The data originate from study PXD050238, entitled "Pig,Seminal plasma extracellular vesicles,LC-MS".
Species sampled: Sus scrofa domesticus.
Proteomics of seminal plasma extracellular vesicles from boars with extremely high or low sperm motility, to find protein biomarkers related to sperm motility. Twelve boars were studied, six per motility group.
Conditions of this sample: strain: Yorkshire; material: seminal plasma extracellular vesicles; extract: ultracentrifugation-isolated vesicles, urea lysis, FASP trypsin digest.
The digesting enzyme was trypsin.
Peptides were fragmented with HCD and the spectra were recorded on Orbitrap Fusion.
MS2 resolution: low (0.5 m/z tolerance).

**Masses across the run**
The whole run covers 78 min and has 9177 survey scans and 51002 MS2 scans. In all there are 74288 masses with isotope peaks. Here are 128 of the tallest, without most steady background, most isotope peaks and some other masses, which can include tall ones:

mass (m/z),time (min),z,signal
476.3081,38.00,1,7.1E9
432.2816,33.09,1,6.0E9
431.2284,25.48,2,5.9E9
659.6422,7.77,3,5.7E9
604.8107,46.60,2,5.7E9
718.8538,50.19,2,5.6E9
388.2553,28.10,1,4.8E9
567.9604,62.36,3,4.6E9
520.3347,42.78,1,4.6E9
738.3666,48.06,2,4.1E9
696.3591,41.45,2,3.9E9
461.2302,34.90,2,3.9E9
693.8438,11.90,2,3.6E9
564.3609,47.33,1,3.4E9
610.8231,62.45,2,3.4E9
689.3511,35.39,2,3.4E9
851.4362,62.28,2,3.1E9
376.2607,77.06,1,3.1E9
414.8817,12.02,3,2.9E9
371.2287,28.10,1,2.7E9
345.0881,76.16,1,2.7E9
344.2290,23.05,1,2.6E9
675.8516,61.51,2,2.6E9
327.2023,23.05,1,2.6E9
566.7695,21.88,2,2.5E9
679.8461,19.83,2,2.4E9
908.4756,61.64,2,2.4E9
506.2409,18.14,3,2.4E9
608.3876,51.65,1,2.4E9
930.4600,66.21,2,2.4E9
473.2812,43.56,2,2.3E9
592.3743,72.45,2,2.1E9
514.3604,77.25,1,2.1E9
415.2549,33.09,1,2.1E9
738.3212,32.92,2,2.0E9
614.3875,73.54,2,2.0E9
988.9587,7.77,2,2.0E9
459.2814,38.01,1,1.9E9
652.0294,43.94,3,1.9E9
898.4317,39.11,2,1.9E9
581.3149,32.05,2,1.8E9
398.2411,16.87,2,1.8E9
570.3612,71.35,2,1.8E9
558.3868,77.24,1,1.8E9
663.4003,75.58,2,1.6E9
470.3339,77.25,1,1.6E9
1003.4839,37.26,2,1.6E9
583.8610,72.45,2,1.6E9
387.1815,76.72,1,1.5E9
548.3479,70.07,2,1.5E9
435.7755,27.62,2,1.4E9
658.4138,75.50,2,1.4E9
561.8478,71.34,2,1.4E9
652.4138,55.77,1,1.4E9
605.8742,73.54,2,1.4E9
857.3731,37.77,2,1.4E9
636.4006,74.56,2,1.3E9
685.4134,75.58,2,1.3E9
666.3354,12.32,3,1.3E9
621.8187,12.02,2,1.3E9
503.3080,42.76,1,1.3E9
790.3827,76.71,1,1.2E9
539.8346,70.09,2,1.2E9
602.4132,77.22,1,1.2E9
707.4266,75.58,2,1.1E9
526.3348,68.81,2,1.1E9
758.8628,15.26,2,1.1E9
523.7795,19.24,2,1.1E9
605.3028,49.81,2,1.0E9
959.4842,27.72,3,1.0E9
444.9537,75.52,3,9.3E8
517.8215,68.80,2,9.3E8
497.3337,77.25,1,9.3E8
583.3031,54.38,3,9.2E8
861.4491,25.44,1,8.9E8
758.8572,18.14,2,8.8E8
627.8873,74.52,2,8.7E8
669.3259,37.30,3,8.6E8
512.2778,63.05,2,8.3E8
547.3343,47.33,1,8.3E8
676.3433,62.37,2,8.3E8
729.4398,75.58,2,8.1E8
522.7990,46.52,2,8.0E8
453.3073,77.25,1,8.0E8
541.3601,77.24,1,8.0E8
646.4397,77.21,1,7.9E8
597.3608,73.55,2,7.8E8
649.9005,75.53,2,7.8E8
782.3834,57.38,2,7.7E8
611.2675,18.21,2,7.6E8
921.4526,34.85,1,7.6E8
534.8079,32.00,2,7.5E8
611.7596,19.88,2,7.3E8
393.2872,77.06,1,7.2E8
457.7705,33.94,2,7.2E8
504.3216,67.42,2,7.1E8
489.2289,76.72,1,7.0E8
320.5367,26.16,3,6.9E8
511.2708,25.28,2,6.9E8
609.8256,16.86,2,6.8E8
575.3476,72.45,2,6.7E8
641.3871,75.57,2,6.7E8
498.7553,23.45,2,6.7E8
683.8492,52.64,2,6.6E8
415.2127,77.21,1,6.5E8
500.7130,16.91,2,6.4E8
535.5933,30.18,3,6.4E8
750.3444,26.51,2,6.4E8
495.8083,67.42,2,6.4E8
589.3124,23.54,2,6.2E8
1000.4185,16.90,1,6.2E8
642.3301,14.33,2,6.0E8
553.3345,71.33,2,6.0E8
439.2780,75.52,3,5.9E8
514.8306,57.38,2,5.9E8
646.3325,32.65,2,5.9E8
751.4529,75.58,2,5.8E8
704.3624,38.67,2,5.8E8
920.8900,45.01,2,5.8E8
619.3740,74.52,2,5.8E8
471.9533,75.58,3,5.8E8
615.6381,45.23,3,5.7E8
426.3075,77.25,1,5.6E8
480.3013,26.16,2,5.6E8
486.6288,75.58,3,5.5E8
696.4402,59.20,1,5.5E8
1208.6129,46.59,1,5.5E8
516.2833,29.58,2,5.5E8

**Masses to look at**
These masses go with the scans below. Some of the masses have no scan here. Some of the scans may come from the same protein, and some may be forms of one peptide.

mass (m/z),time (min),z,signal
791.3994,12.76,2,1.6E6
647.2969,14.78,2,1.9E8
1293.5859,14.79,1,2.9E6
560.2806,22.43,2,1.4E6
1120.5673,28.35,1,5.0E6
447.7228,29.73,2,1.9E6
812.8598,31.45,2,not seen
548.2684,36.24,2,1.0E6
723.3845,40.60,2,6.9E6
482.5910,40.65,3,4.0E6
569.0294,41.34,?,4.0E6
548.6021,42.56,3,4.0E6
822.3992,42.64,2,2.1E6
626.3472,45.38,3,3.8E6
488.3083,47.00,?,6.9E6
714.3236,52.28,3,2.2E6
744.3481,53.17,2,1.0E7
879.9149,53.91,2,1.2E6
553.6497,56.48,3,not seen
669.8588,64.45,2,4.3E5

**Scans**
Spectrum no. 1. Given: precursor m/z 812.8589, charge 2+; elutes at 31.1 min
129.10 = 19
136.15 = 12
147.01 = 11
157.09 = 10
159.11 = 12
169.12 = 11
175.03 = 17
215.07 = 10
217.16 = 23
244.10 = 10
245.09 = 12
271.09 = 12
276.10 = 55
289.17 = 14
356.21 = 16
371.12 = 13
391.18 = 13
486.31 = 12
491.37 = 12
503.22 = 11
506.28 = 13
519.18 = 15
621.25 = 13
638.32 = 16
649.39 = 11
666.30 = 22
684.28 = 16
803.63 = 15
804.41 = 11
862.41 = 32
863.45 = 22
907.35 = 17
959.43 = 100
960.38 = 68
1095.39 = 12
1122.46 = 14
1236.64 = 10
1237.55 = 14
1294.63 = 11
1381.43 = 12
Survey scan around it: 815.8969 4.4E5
Best candidate: FPSGNYPPC(+57.02)VDDTR
Confidence: high
Competing matches: nothing close
Protein: Glutathione S-transferase LANCL1 (LANCL1, A0A8D0MU85)
Interpreted peaks: 959.43 y8 | 960.38 y8 13C | 276.10 y2 | 862.41 y7 | 217.16 a2 | 666.30 b6 | 863.45 y7 13C | 175.03 y1 | 638.32 a6 | 1122.46 y9 | 391.18 y3 | 506.28 y4 | 371.12 b4-H2O | 486.31 b5-NH3 | 245.09 b2 | 136.15 imm. Y | 503.22 b5 | 649.39 b6-NH3 | 157.09 y1-H2O | 1236.64 y10

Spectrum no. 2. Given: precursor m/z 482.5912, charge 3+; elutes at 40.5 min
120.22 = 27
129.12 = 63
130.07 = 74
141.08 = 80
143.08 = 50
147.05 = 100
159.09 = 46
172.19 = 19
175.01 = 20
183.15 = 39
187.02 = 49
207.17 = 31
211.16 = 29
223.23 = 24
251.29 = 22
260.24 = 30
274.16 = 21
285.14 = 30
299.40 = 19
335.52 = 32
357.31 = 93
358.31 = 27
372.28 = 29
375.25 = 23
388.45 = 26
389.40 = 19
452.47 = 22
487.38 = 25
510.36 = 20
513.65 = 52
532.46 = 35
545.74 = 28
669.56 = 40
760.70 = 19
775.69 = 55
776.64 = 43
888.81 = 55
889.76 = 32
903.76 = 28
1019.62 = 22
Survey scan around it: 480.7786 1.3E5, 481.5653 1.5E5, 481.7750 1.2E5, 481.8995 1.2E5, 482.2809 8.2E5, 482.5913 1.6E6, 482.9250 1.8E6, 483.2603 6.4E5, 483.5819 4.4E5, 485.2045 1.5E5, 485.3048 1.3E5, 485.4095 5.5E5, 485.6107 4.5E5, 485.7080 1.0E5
Best candidate: ADSFHIFRDPLK
Confidence: high
Competing matches: nothing close
Protein: Sodium/glucose cotransporter 1 (SLC5A1, P26429)
Interpreted peaks: 147.05 y1 | 357.31 y3 | 129.12 y1-H2O | 775.69 y6 | 888.81 y7 | 513.65 y8^2 | 187.02 b2 | 159.09 a2 | 889.76 y7 13C | 260.24 y2 | 211.16 b4^2 | 545.74 b9^2 | 120.22 imm. F | 358.31 y3 13C | 388.45 y6^2 | 274.16 b3

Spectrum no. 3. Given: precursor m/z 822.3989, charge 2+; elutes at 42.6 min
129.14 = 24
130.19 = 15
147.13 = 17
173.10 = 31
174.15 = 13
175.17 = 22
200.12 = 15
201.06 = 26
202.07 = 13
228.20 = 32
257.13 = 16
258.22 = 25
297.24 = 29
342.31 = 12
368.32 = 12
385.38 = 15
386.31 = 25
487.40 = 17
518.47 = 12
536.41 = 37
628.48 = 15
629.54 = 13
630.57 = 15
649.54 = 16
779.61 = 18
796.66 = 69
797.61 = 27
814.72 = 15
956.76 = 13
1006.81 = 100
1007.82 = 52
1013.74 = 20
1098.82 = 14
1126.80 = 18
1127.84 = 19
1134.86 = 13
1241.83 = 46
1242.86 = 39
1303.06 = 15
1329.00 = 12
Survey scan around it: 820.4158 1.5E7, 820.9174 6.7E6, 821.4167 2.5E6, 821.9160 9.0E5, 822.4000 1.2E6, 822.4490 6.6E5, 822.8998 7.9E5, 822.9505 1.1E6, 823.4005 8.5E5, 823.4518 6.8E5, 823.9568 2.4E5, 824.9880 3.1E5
Best candidate: RTYDLFC(+57.02)GLDQQK
Confidence: high
Competing matches: nothing close
Protein: Sodium/glucose cotransporter 1 (SLC5A1, P26429)
Interpreted peaks: 796.66 b6 | 1241.83 b10 | 1242.86 b10 13C | 536.41 b4 | 797.61 b6 13C | 258.22 b2 or y2-NH3 | 386.31 y3-NH3 | 129.14 a1 or y1-H2O | 1013.74 b8 | 1126.80 b9 | 779.61 b6-NH3 | 147.13 y1 | 649.54 b5 | 385.38 y3-H2O | 1098.82 a9 | 956.76 b7 | 518.47 y4 or b4-H2O

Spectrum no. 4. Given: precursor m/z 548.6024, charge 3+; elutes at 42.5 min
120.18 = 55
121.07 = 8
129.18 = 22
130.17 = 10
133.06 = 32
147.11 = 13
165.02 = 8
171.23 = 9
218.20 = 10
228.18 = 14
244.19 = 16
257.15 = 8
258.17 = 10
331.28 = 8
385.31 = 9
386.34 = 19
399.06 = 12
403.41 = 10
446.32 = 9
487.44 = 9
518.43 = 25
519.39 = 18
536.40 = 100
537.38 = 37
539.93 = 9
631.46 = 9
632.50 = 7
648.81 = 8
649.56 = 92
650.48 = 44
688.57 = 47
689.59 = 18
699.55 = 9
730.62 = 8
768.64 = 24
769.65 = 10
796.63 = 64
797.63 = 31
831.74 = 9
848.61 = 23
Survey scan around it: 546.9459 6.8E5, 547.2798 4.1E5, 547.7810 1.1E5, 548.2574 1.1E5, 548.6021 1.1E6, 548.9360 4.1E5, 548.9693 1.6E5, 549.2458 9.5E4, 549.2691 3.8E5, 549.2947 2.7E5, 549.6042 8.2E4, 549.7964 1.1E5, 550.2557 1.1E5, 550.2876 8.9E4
Same neutral mass as scan 3, at another charge and at about the same time. Shared peaks include that scan's b4, b5, b6 and y1.
Best candidate: RTYDLFC(+57.02)GLDQQK
Confidence: high
Competing matches: nothing close
Protein: Sodium/glucose cotransporter 1 (SLC5A1, P26429)
Interpreted peaks: 536.40 b4 | 649.56 b5 | 796.63 b6 | 120.18 imm. F | 688.57 y6 | 650.48 b5 13C | 537.38 b4 13C | 797.63 b6 13C | 518.43 y4 | 848.61 y7 | 129.18 a1 or y1-H2O | 386.34 y3-NH3 | 689.59 y6 13C | 147.11 y1 | 399.06 b6^2 | 403.41 y3 | 258.17 b2 or y2-NH3 | 631.46 y5 | 385.31 y3-H2O

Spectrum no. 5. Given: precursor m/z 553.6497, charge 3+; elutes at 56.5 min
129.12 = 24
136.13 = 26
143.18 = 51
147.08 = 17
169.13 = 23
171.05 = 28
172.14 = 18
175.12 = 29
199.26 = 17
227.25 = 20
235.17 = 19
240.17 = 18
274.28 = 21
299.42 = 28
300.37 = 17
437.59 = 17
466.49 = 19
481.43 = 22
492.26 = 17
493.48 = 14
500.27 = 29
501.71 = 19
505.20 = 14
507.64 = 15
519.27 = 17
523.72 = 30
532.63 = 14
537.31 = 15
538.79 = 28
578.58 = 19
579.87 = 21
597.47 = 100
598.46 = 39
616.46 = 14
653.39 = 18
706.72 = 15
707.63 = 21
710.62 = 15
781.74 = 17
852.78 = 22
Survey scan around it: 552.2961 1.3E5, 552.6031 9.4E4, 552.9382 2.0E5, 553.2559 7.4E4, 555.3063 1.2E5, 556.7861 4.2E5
Best candidate: GLEPAPAAVAALPPEVR at M+1
Confidence: high
Competing matches: nothing close
Protein: Disco-interacting protein 2-like B (DIP2B, A0A0B8RTS1)
Interpreted peaks: 597.47 y5 | 143.18 a2 | 598.46 y5 13C | 175.12 y1 | 500.27 y4 | 299.42 y5^2 | 171.05 b2 | 852.78 y8 | 707.63 b8 | 274.28 y2 | 579.87 b13^2 | 781.74 y7 | 710.62 y6

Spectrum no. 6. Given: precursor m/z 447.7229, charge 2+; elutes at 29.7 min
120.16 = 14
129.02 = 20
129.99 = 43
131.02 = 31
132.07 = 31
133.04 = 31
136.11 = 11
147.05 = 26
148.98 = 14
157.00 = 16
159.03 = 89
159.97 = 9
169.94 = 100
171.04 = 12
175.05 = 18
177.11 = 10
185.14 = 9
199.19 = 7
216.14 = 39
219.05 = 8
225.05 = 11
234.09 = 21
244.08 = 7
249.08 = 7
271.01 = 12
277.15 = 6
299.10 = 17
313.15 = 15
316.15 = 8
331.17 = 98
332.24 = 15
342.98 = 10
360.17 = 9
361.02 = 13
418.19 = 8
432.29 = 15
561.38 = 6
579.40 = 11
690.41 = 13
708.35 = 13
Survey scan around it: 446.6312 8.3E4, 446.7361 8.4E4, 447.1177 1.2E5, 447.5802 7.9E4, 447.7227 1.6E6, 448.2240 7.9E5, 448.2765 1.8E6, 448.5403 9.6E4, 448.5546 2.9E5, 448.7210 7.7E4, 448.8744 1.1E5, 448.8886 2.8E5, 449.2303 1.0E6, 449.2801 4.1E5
Best candidate: WEFTPSK
Confidence: fairly high
Competing matches: nothing close
Protein: V-type proton ATPase catalytic subunit A (ATP6V1A, Q29048)
Interpreted peaks: 331.17 y3 | 147.05 y1 | 234.09 y2 | 129.02 y1-H2O | 313.15 y3-H2O | 432.29 y4 | 120.16 imm. F | 708.35 y6 | 579.40 y5 | 316.15 b2 | 561.38 y5-H2O

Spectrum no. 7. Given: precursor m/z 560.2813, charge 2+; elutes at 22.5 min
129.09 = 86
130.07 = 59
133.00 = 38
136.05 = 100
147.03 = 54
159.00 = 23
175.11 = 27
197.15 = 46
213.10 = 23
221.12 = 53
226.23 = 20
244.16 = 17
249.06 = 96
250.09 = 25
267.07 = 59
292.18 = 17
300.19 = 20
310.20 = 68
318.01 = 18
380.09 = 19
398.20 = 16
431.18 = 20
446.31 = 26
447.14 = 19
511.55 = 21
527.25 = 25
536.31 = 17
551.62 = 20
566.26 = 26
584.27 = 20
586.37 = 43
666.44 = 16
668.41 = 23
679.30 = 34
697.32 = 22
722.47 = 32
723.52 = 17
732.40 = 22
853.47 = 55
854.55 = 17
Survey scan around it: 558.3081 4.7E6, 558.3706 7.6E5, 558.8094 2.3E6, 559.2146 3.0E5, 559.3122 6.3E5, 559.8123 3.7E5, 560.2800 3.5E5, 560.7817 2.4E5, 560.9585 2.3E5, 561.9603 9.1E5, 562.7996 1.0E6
Best candidate: EHMGEILYK
Confidence: high
Competing matches: nothing close
Protein: V-type proton ATPase catalytic subunit A (ATP6V1A, Q29048)
Interpreted peaks: 136.05 imm. Y | 249.06 b2-H2O | 129.09 y1-H2O | 310.20 y2 | 267.07 b2 | 853.47 y7 | 147.03 y1 | 679.30 b6-H2O | 722.47 y6 | 566.26 b5-H2O | 697.32 b6 | 584.27 b5 | 551.62 precursor-H2O^2 | 380.09 b3-H2O | 723.52 y6 13C | 854.55 y7 13C | 536.31 y4 | 292.18 y2-H2O | 398.20 b3

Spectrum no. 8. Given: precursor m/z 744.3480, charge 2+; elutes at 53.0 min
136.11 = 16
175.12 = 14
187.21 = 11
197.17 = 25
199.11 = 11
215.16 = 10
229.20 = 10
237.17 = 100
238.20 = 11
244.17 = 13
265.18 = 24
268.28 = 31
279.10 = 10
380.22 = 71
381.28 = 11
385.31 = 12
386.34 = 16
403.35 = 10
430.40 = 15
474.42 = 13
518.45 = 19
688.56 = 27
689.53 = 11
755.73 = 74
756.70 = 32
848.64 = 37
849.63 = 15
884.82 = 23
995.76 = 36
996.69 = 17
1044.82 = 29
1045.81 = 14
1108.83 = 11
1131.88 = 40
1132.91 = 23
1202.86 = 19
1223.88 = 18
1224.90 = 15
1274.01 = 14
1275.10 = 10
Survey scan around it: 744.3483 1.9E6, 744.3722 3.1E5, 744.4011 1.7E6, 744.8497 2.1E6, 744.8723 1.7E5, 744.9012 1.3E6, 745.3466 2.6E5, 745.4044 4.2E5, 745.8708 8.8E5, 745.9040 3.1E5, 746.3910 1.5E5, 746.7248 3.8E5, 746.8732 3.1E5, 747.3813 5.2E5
Against scan 4, this peptide measures about 156.10 Da lighter. Recurring here: that scan's y3, y4, y6 and y7. Moved by the same mass: scan 4's b4 to 380.22 (b3 here).
Best candidate: TYDLFC(+57.02)GLDQQK
Confidence: high
Competing matches: nothing close
Protein: Sodium/glucose cotransporter 1 (SLC5A1, P26429)
Interpreted peaks: 237.17 a2 | 380.22 b3 | 848.64 y7 | 995.76 y8 | 688.56 y6 | 265.18 b2 | 518.45 y4 | 1223.88 y10 | 996.69 y8 13C | 386.34 y3-NH3 | 136.11 imm. Y | 849.63 y7 13C | 1224.90 y10 13C | 385.31 y3-H2O | 689.53 y6 13C | 381.28 b3 13C | 1108.83 y9 | 403.35 y3

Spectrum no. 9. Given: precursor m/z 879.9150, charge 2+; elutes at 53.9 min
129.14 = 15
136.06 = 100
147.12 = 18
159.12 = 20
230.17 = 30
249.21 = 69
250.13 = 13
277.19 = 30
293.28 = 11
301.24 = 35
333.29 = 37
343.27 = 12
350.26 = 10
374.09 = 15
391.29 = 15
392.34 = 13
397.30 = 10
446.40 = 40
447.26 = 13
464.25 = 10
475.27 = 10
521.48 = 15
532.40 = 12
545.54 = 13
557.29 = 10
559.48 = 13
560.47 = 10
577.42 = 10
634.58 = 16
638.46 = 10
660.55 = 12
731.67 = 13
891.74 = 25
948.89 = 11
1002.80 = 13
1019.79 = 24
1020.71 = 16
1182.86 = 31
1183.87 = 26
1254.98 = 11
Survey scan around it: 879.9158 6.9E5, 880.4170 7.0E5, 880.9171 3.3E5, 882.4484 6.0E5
Best candidate: YLNDAYQC(+57.02)ADVIWK
Confidence: high
Competing matches: nothing close
Protein: Glutathione S-transferase LANCL1 (LANCL1, A0A8D0MU85)
Interpreted peaks: 249.21 a2 | 446.40 y3 | 333.29 y2 | 1182.86 y9 | 277.19 b2 | 1183.87 y9 13C | 891.74 y7 | 1019.79 y8 | 159.12 imm. W | 147.12 y1 | 1020.71 y8 13C | 129.14 y1-H2O | 391.29 b3 | 731.67 y6 | 559.48 b5-H2O | 545.54 y4 | 447.26 y3 13C | 660.55 y5 | 577.42 b5

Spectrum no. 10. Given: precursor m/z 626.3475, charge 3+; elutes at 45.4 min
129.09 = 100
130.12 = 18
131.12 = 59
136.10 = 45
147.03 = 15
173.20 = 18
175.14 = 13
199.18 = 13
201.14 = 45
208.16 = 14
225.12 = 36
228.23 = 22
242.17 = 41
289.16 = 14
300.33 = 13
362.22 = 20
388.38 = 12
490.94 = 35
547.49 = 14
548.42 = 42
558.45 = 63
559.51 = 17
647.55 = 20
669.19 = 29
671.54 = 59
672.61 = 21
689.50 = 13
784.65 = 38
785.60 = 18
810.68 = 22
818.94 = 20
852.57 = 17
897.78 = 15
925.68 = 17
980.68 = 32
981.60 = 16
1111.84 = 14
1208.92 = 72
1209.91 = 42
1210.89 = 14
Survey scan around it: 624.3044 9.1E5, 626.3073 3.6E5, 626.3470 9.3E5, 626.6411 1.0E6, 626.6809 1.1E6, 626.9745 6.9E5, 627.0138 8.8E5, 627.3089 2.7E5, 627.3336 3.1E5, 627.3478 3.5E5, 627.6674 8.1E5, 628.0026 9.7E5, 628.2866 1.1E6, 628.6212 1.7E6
Best candidate: LQSLVKPSVDYVC(+57.02)QLK
Confidence: high
Competing matches: nothing close
Protein: Glutathione S-transferase LANCL1 (LANCL1, A0A8D0MU85)
Interpreted peaks: 1208.92 y10 | 136.10 imm. Y | 548.42 y4 | 1209.91 y10 13C | 242.17 b2 or y2-H2O | 669.19 y11^2 | 810.68 y6 | 818.94 y14^2 | 647.55 y5 | 925.68 y7 | 547.49 y9-H2O^2 | 1111.84 y9 | 388.38 y3

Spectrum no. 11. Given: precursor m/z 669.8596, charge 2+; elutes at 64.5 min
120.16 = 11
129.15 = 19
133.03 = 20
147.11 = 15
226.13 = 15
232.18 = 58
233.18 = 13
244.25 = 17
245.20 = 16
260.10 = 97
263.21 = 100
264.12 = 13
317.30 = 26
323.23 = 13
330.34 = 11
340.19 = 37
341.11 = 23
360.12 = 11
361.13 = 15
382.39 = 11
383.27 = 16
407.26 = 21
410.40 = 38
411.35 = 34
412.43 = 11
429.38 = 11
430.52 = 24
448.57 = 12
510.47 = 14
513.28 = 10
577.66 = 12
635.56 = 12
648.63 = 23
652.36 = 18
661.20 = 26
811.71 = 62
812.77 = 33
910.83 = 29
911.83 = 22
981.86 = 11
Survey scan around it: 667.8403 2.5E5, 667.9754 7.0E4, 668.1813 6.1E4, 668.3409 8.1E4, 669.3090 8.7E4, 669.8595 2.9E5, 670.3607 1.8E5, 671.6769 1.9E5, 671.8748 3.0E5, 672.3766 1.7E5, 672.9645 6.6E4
Best candidate: ENNAVYAFLGLK
Confidence: high
Competing matches: nothing close
Protein: SH3 domain-binding glutamic acid-rich-like protein 1 (A0A8D1KWS4)
Interpreted peaks: 260.10 y2 | 811.71 y7 | 340.19 b3-H2O | 812.77 y7 13C | 910.83 y8 | 317.30 y3 | 661.20 precursor-H2O^2 | 430.52 y4 | 648.63 y6 | 129.15 y1-H2O | 244.25 b2 | 226.13 b2-H2O | 147.11 y1 | 510.47 b5-H2O | 577.66 y5 | 429.38 b4 | 120.16 imm. F | 330.34 a3 | 981.86 y9

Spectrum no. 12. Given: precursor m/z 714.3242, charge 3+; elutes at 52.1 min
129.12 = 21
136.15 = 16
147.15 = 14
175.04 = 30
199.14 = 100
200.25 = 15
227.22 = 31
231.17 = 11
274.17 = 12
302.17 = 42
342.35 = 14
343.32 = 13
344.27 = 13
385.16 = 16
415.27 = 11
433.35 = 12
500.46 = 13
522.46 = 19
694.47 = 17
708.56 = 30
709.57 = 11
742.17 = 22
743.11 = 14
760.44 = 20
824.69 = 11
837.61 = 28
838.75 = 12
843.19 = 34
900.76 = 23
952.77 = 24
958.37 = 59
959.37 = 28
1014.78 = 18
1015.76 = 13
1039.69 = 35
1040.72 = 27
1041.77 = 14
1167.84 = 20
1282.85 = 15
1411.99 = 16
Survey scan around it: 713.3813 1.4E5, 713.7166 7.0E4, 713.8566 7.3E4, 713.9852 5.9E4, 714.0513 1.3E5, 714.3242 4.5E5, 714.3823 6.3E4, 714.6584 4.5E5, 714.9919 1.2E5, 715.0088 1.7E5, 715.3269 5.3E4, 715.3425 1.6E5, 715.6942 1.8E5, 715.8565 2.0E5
Best candidate: LLDDAMAEDKSDEWFAER
Confidence: high
Competing matches: nothing close
Protein: Glyoxalase domain-containing protein 4 (A0A480YQJ2)
Interpreted peaks: 199.14 a2 | 958.37 y16^2 | 1039.69 y8 | 843.19 y14^2 | 227.22 b2 | 175.04 y1 | 708.56 y5 | 837.61 y6 | 1040.72 y8 13C | 952.77 y7 | 900.76 y15^2 | 742.17 y12^2 | 1167.84 y9 | 522.46 y4 | 1014.78 y17^2 | 1411.99 y11 | 1282.85 y10 | 342.35 b3 | 500.46 a5 | 838.75 y6 13C | 709.57 y5 13C

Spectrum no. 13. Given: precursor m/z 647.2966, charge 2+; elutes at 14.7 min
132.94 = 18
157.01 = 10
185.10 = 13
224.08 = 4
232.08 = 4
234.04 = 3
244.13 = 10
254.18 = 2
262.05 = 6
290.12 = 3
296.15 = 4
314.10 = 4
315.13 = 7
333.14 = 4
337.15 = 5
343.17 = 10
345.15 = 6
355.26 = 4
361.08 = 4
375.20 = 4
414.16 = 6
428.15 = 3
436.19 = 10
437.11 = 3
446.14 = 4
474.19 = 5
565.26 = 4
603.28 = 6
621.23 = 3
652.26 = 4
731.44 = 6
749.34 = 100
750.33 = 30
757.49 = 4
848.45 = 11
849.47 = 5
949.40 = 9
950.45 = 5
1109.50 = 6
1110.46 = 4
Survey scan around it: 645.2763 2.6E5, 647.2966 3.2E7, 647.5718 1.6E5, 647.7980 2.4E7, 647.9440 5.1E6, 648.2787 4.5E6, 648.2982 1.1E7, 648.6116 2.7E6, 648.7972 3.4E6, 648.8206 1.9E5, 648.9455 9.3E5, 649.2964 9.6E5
Best candidate: IAC(+57.02)TVPSEC(+57.02)EK
Confidence: high
Competing matches: nothing close
Protein: Sodium/glucose cotransporter 1 (SLC5A1, P26429)
Interpreted peaks: 749.34 y6 | 750.33 y6 13C | 185.10 b2 | 848.45 y7 | 436.19 y3 | 157.01 a2 | 949.40 y8 | 345.15 b3 | 1109.50 y9 | 731.44 y6-H2O | 950.45 y8 13C | 849.47 y7 13C | 375.20 y6^2 | 652.26 y5 | 1110.46 y9 13C | 565.26 y4 | 446.14 b4 | 428.15 b4-H2O | 437.11 y3 13C

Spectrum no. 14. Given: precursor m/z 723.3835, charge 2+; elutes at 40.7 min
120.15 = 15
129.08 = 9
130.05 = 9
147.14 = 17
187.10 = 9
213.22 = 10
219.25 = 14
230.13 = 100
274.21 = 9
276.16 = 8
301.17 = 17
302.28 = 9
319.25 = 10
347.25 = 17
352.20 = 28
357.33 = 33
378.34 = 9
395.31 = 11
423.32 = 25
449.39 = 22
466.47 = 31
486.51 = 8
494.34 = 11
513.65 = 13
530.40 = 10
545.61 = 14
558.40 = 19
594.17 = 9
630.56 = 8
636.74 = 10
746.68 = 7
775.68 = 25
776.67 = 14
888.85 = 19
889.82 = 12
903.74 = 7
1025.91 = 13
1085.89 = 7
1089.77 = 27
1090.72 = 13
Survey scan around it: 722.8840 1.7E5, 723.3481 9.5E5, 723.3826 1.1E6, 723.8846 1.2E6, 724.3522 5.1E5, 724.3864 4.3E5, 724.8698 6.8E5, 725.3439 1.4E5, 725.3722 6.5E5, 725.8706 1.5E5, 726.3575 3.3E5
Same neutral mass as scan 2, at another charge and at about the same time. The peaks in common include that scan's b2, b3, b9^2, y1, y3, y6, y7 and y8^2.
Best candidate: ADSFHIFRDPLK
Confidence: high
Competing matches: nothing close
Protein: Sodium/glucose cotransporter 1 (SLC5A1, P26429)
Interpreted peaks: 357.33 y3 | 1089.77 b9 | 775.68 y6 | 888.85 y7 | 558.40 b5 | 147.14 y1 | 120.15 imm. F | 776.67 y6 13C | 545.61 b9^2 | 1025.91 y8 | 513.65 y8^2 | 1090.72 b9 13C | 889.82 y7 13C | 530.40 a5 | 187.10 b2 | 274.21 b3 | 594.17 b10^2 | 630.56 y10^2

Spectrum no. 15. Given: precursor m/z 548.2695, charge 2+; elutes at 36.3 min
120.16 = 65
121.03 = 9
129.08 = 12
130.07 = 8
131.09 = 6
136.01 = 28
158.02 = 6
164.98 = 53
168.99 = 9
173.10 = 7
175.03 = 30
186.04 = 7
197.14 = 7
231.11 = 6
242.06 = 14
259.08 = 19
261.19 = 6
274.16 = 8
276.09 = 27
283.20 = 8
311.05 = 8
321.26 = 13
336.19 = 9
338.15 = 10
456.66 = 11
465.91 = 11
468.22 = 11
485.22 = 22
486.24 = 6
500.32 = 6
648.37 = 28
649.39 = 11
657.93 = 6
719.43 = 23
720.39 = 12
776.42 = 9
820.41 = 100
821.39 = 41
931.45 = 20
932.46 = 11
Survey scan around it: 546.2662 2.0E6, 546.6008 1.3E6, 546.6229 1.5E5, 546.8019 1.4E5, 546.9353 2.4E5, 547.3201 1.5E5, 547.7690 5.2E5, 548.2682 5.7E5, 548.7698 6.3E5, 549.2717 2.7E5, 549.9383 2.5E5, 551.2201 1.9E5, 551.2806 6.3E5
Best candidate: FQTAYFYR
Confidence: high
Competing matches: nothing close
Protein: Glyoxalase domain-containing protein 4 (A0A480YQJ2)
Interpreted peaks: 820.41 y6 | 821.39 y6 13C | 175.03 y1 | 648.37 y4 | 136.01 imm. Y | 276.09 b2 | 719.43 y5 | 485.22 y3 | 931.45 y7-NH3 | 259.08 b2-NH3 | 720.39 y5 13C | 468.22 y3-NH3 | 465.91 y7-H2O^2 | 932.46 y7-NH3 13C | 649.39 y4 13C | 338.15 y2 | 486.24 y3 13C | 158.02 y1-NH3

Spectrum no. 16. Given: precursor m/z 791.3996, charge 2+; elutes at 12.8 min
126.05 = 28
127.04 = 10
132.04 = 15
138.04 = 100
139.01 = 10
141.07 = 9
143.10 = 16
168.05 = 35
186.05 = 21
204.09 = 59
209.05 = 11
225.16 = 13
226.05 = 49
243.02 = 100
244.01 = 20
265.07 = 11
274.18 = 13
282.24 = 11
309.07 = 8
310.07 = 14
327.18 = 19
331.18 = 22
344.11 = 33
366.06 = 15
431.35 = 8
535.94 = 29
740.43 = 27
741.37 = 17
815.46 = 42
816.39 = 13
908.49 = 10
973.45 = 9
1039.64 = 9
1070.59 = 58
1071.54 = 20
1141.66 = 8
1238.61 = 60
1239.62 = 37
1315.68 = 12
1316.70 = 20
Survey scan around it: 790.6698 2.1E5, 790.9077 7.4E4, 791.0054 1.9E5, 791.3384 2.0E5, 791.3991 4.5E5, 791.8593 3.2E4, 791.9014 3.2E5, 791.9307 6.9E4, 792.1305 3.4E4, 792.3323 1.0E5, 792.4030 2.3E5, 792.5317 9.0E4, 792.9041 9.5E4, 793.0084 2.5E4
Best candidate: NQTPAPSAPQTSAPSK
Confidence: fairly high
Competing matches: nothing close
Protein: Disco-interacting protein 2-like B (DIP2B, A0A0B8RTS1)
Interpreted peaks: 243.02 b2 | 1238.61 y13 | 1070.59 y11 | 226.05 b2-NH3 | 815.46 y8 | 1239.62 y13 13C | 344.11 b3 | 535.94 y11^2 | 331.18 y3 | 1071.54 y11 13C | 327.18 b3-NH3 | 225.16 b2-H2O | 816.39 y8 13C | 973.45 y10 | 1141.66 y12

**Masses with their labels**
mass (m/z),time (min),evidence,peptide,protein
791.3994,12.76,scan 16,NQTPAPSAPQTSAPSK,DIP2B
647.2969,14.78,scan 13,IAC(+57.02)TVPSEC(+57.02)EK,SLC5A1
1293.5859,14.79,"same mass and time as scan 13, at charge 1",IAC(+57.02)TVPSEC(+57.02)EK,SLC5A1
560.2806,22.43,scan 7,EHMGEILYK,ATP6V1A
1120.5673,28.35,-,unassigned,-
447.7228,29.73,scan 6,WEFTPSK,ATP6V1A
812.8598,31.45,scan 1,FPSGNYPPC(+57.02)VDDTR,LANCL1
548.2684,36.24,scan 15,FQTAYFYR,Glyoxalase domain-containing protein 4 (A0A480YQJ2)
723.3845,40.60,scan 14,ADSFHIFRDPLK,SLC5A1
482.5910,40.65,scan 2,ADSFHIFRDPLK,SLC5A1
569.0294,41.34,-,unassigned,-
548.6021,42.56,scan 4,RTYDLFC(+57.02)GLDQQK,SLC5A1
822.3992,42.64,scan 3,RTYDLFC(+57.02)GLDQQK,SLC5A1
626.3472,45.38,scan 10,LQSLVKPSVDYVC(+57.02)QLK,LANCL1
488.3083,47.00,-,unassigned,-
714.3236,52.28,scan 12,LLDDAMAEDKSDEWFAER,Glyoxalase domain-containing protein 4 (A0A480YQJ2)
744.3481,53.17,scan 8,TYDLFC(+57.02)GLDQQK,SLC5A1
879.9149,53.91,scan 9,YLNDAYQC(+57.02)ADVIWK,LANCL1
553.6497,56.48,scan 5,GLEPAPAAVAALPPEVR at M+1,DIP2B
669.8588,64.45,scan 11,ENNAVYAFLGLK,SH3 domain-binding glutamic acid-rich-like protein 1 (A0A8D1KWS4)

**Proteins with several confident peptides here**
- Scans 1, 9 and 10: 3 peptides of Glutathione S-transferase LANCL1 (LANCL1, A0A8D0MU85). These scans cover residues 257-286 and 315-328 of its 416 residues.
- Scans 2, 3, 4, 8, 13 and 14: 4 peptides of Sodium/glucose cotransporter 1 (SLC5A1, P26429). These scans cover residues 260-271, 343-353 and 602-614 of its 662 residues.
- Scans 5 and 16: 2 peptides of Disco-interacting protein 2-like B (DIP2B, A0A0B8RTS1). These scans cover residues 5-21 and 69-84 of its 1576 residues.
- Scans 6 and 7: 2 peptides of V-type proton ATPase catalytic subunit A (ATP6V1A, Q29048). These scans cover residues 133-139 and 572-580 of its 617 residues.
- Scans 12 and 15: 2 peptides of Glyoxalase domain-containing protein 4 (A0A480YQJ2). These scans cover residues 38-45 and 295-312 of its 319 residues.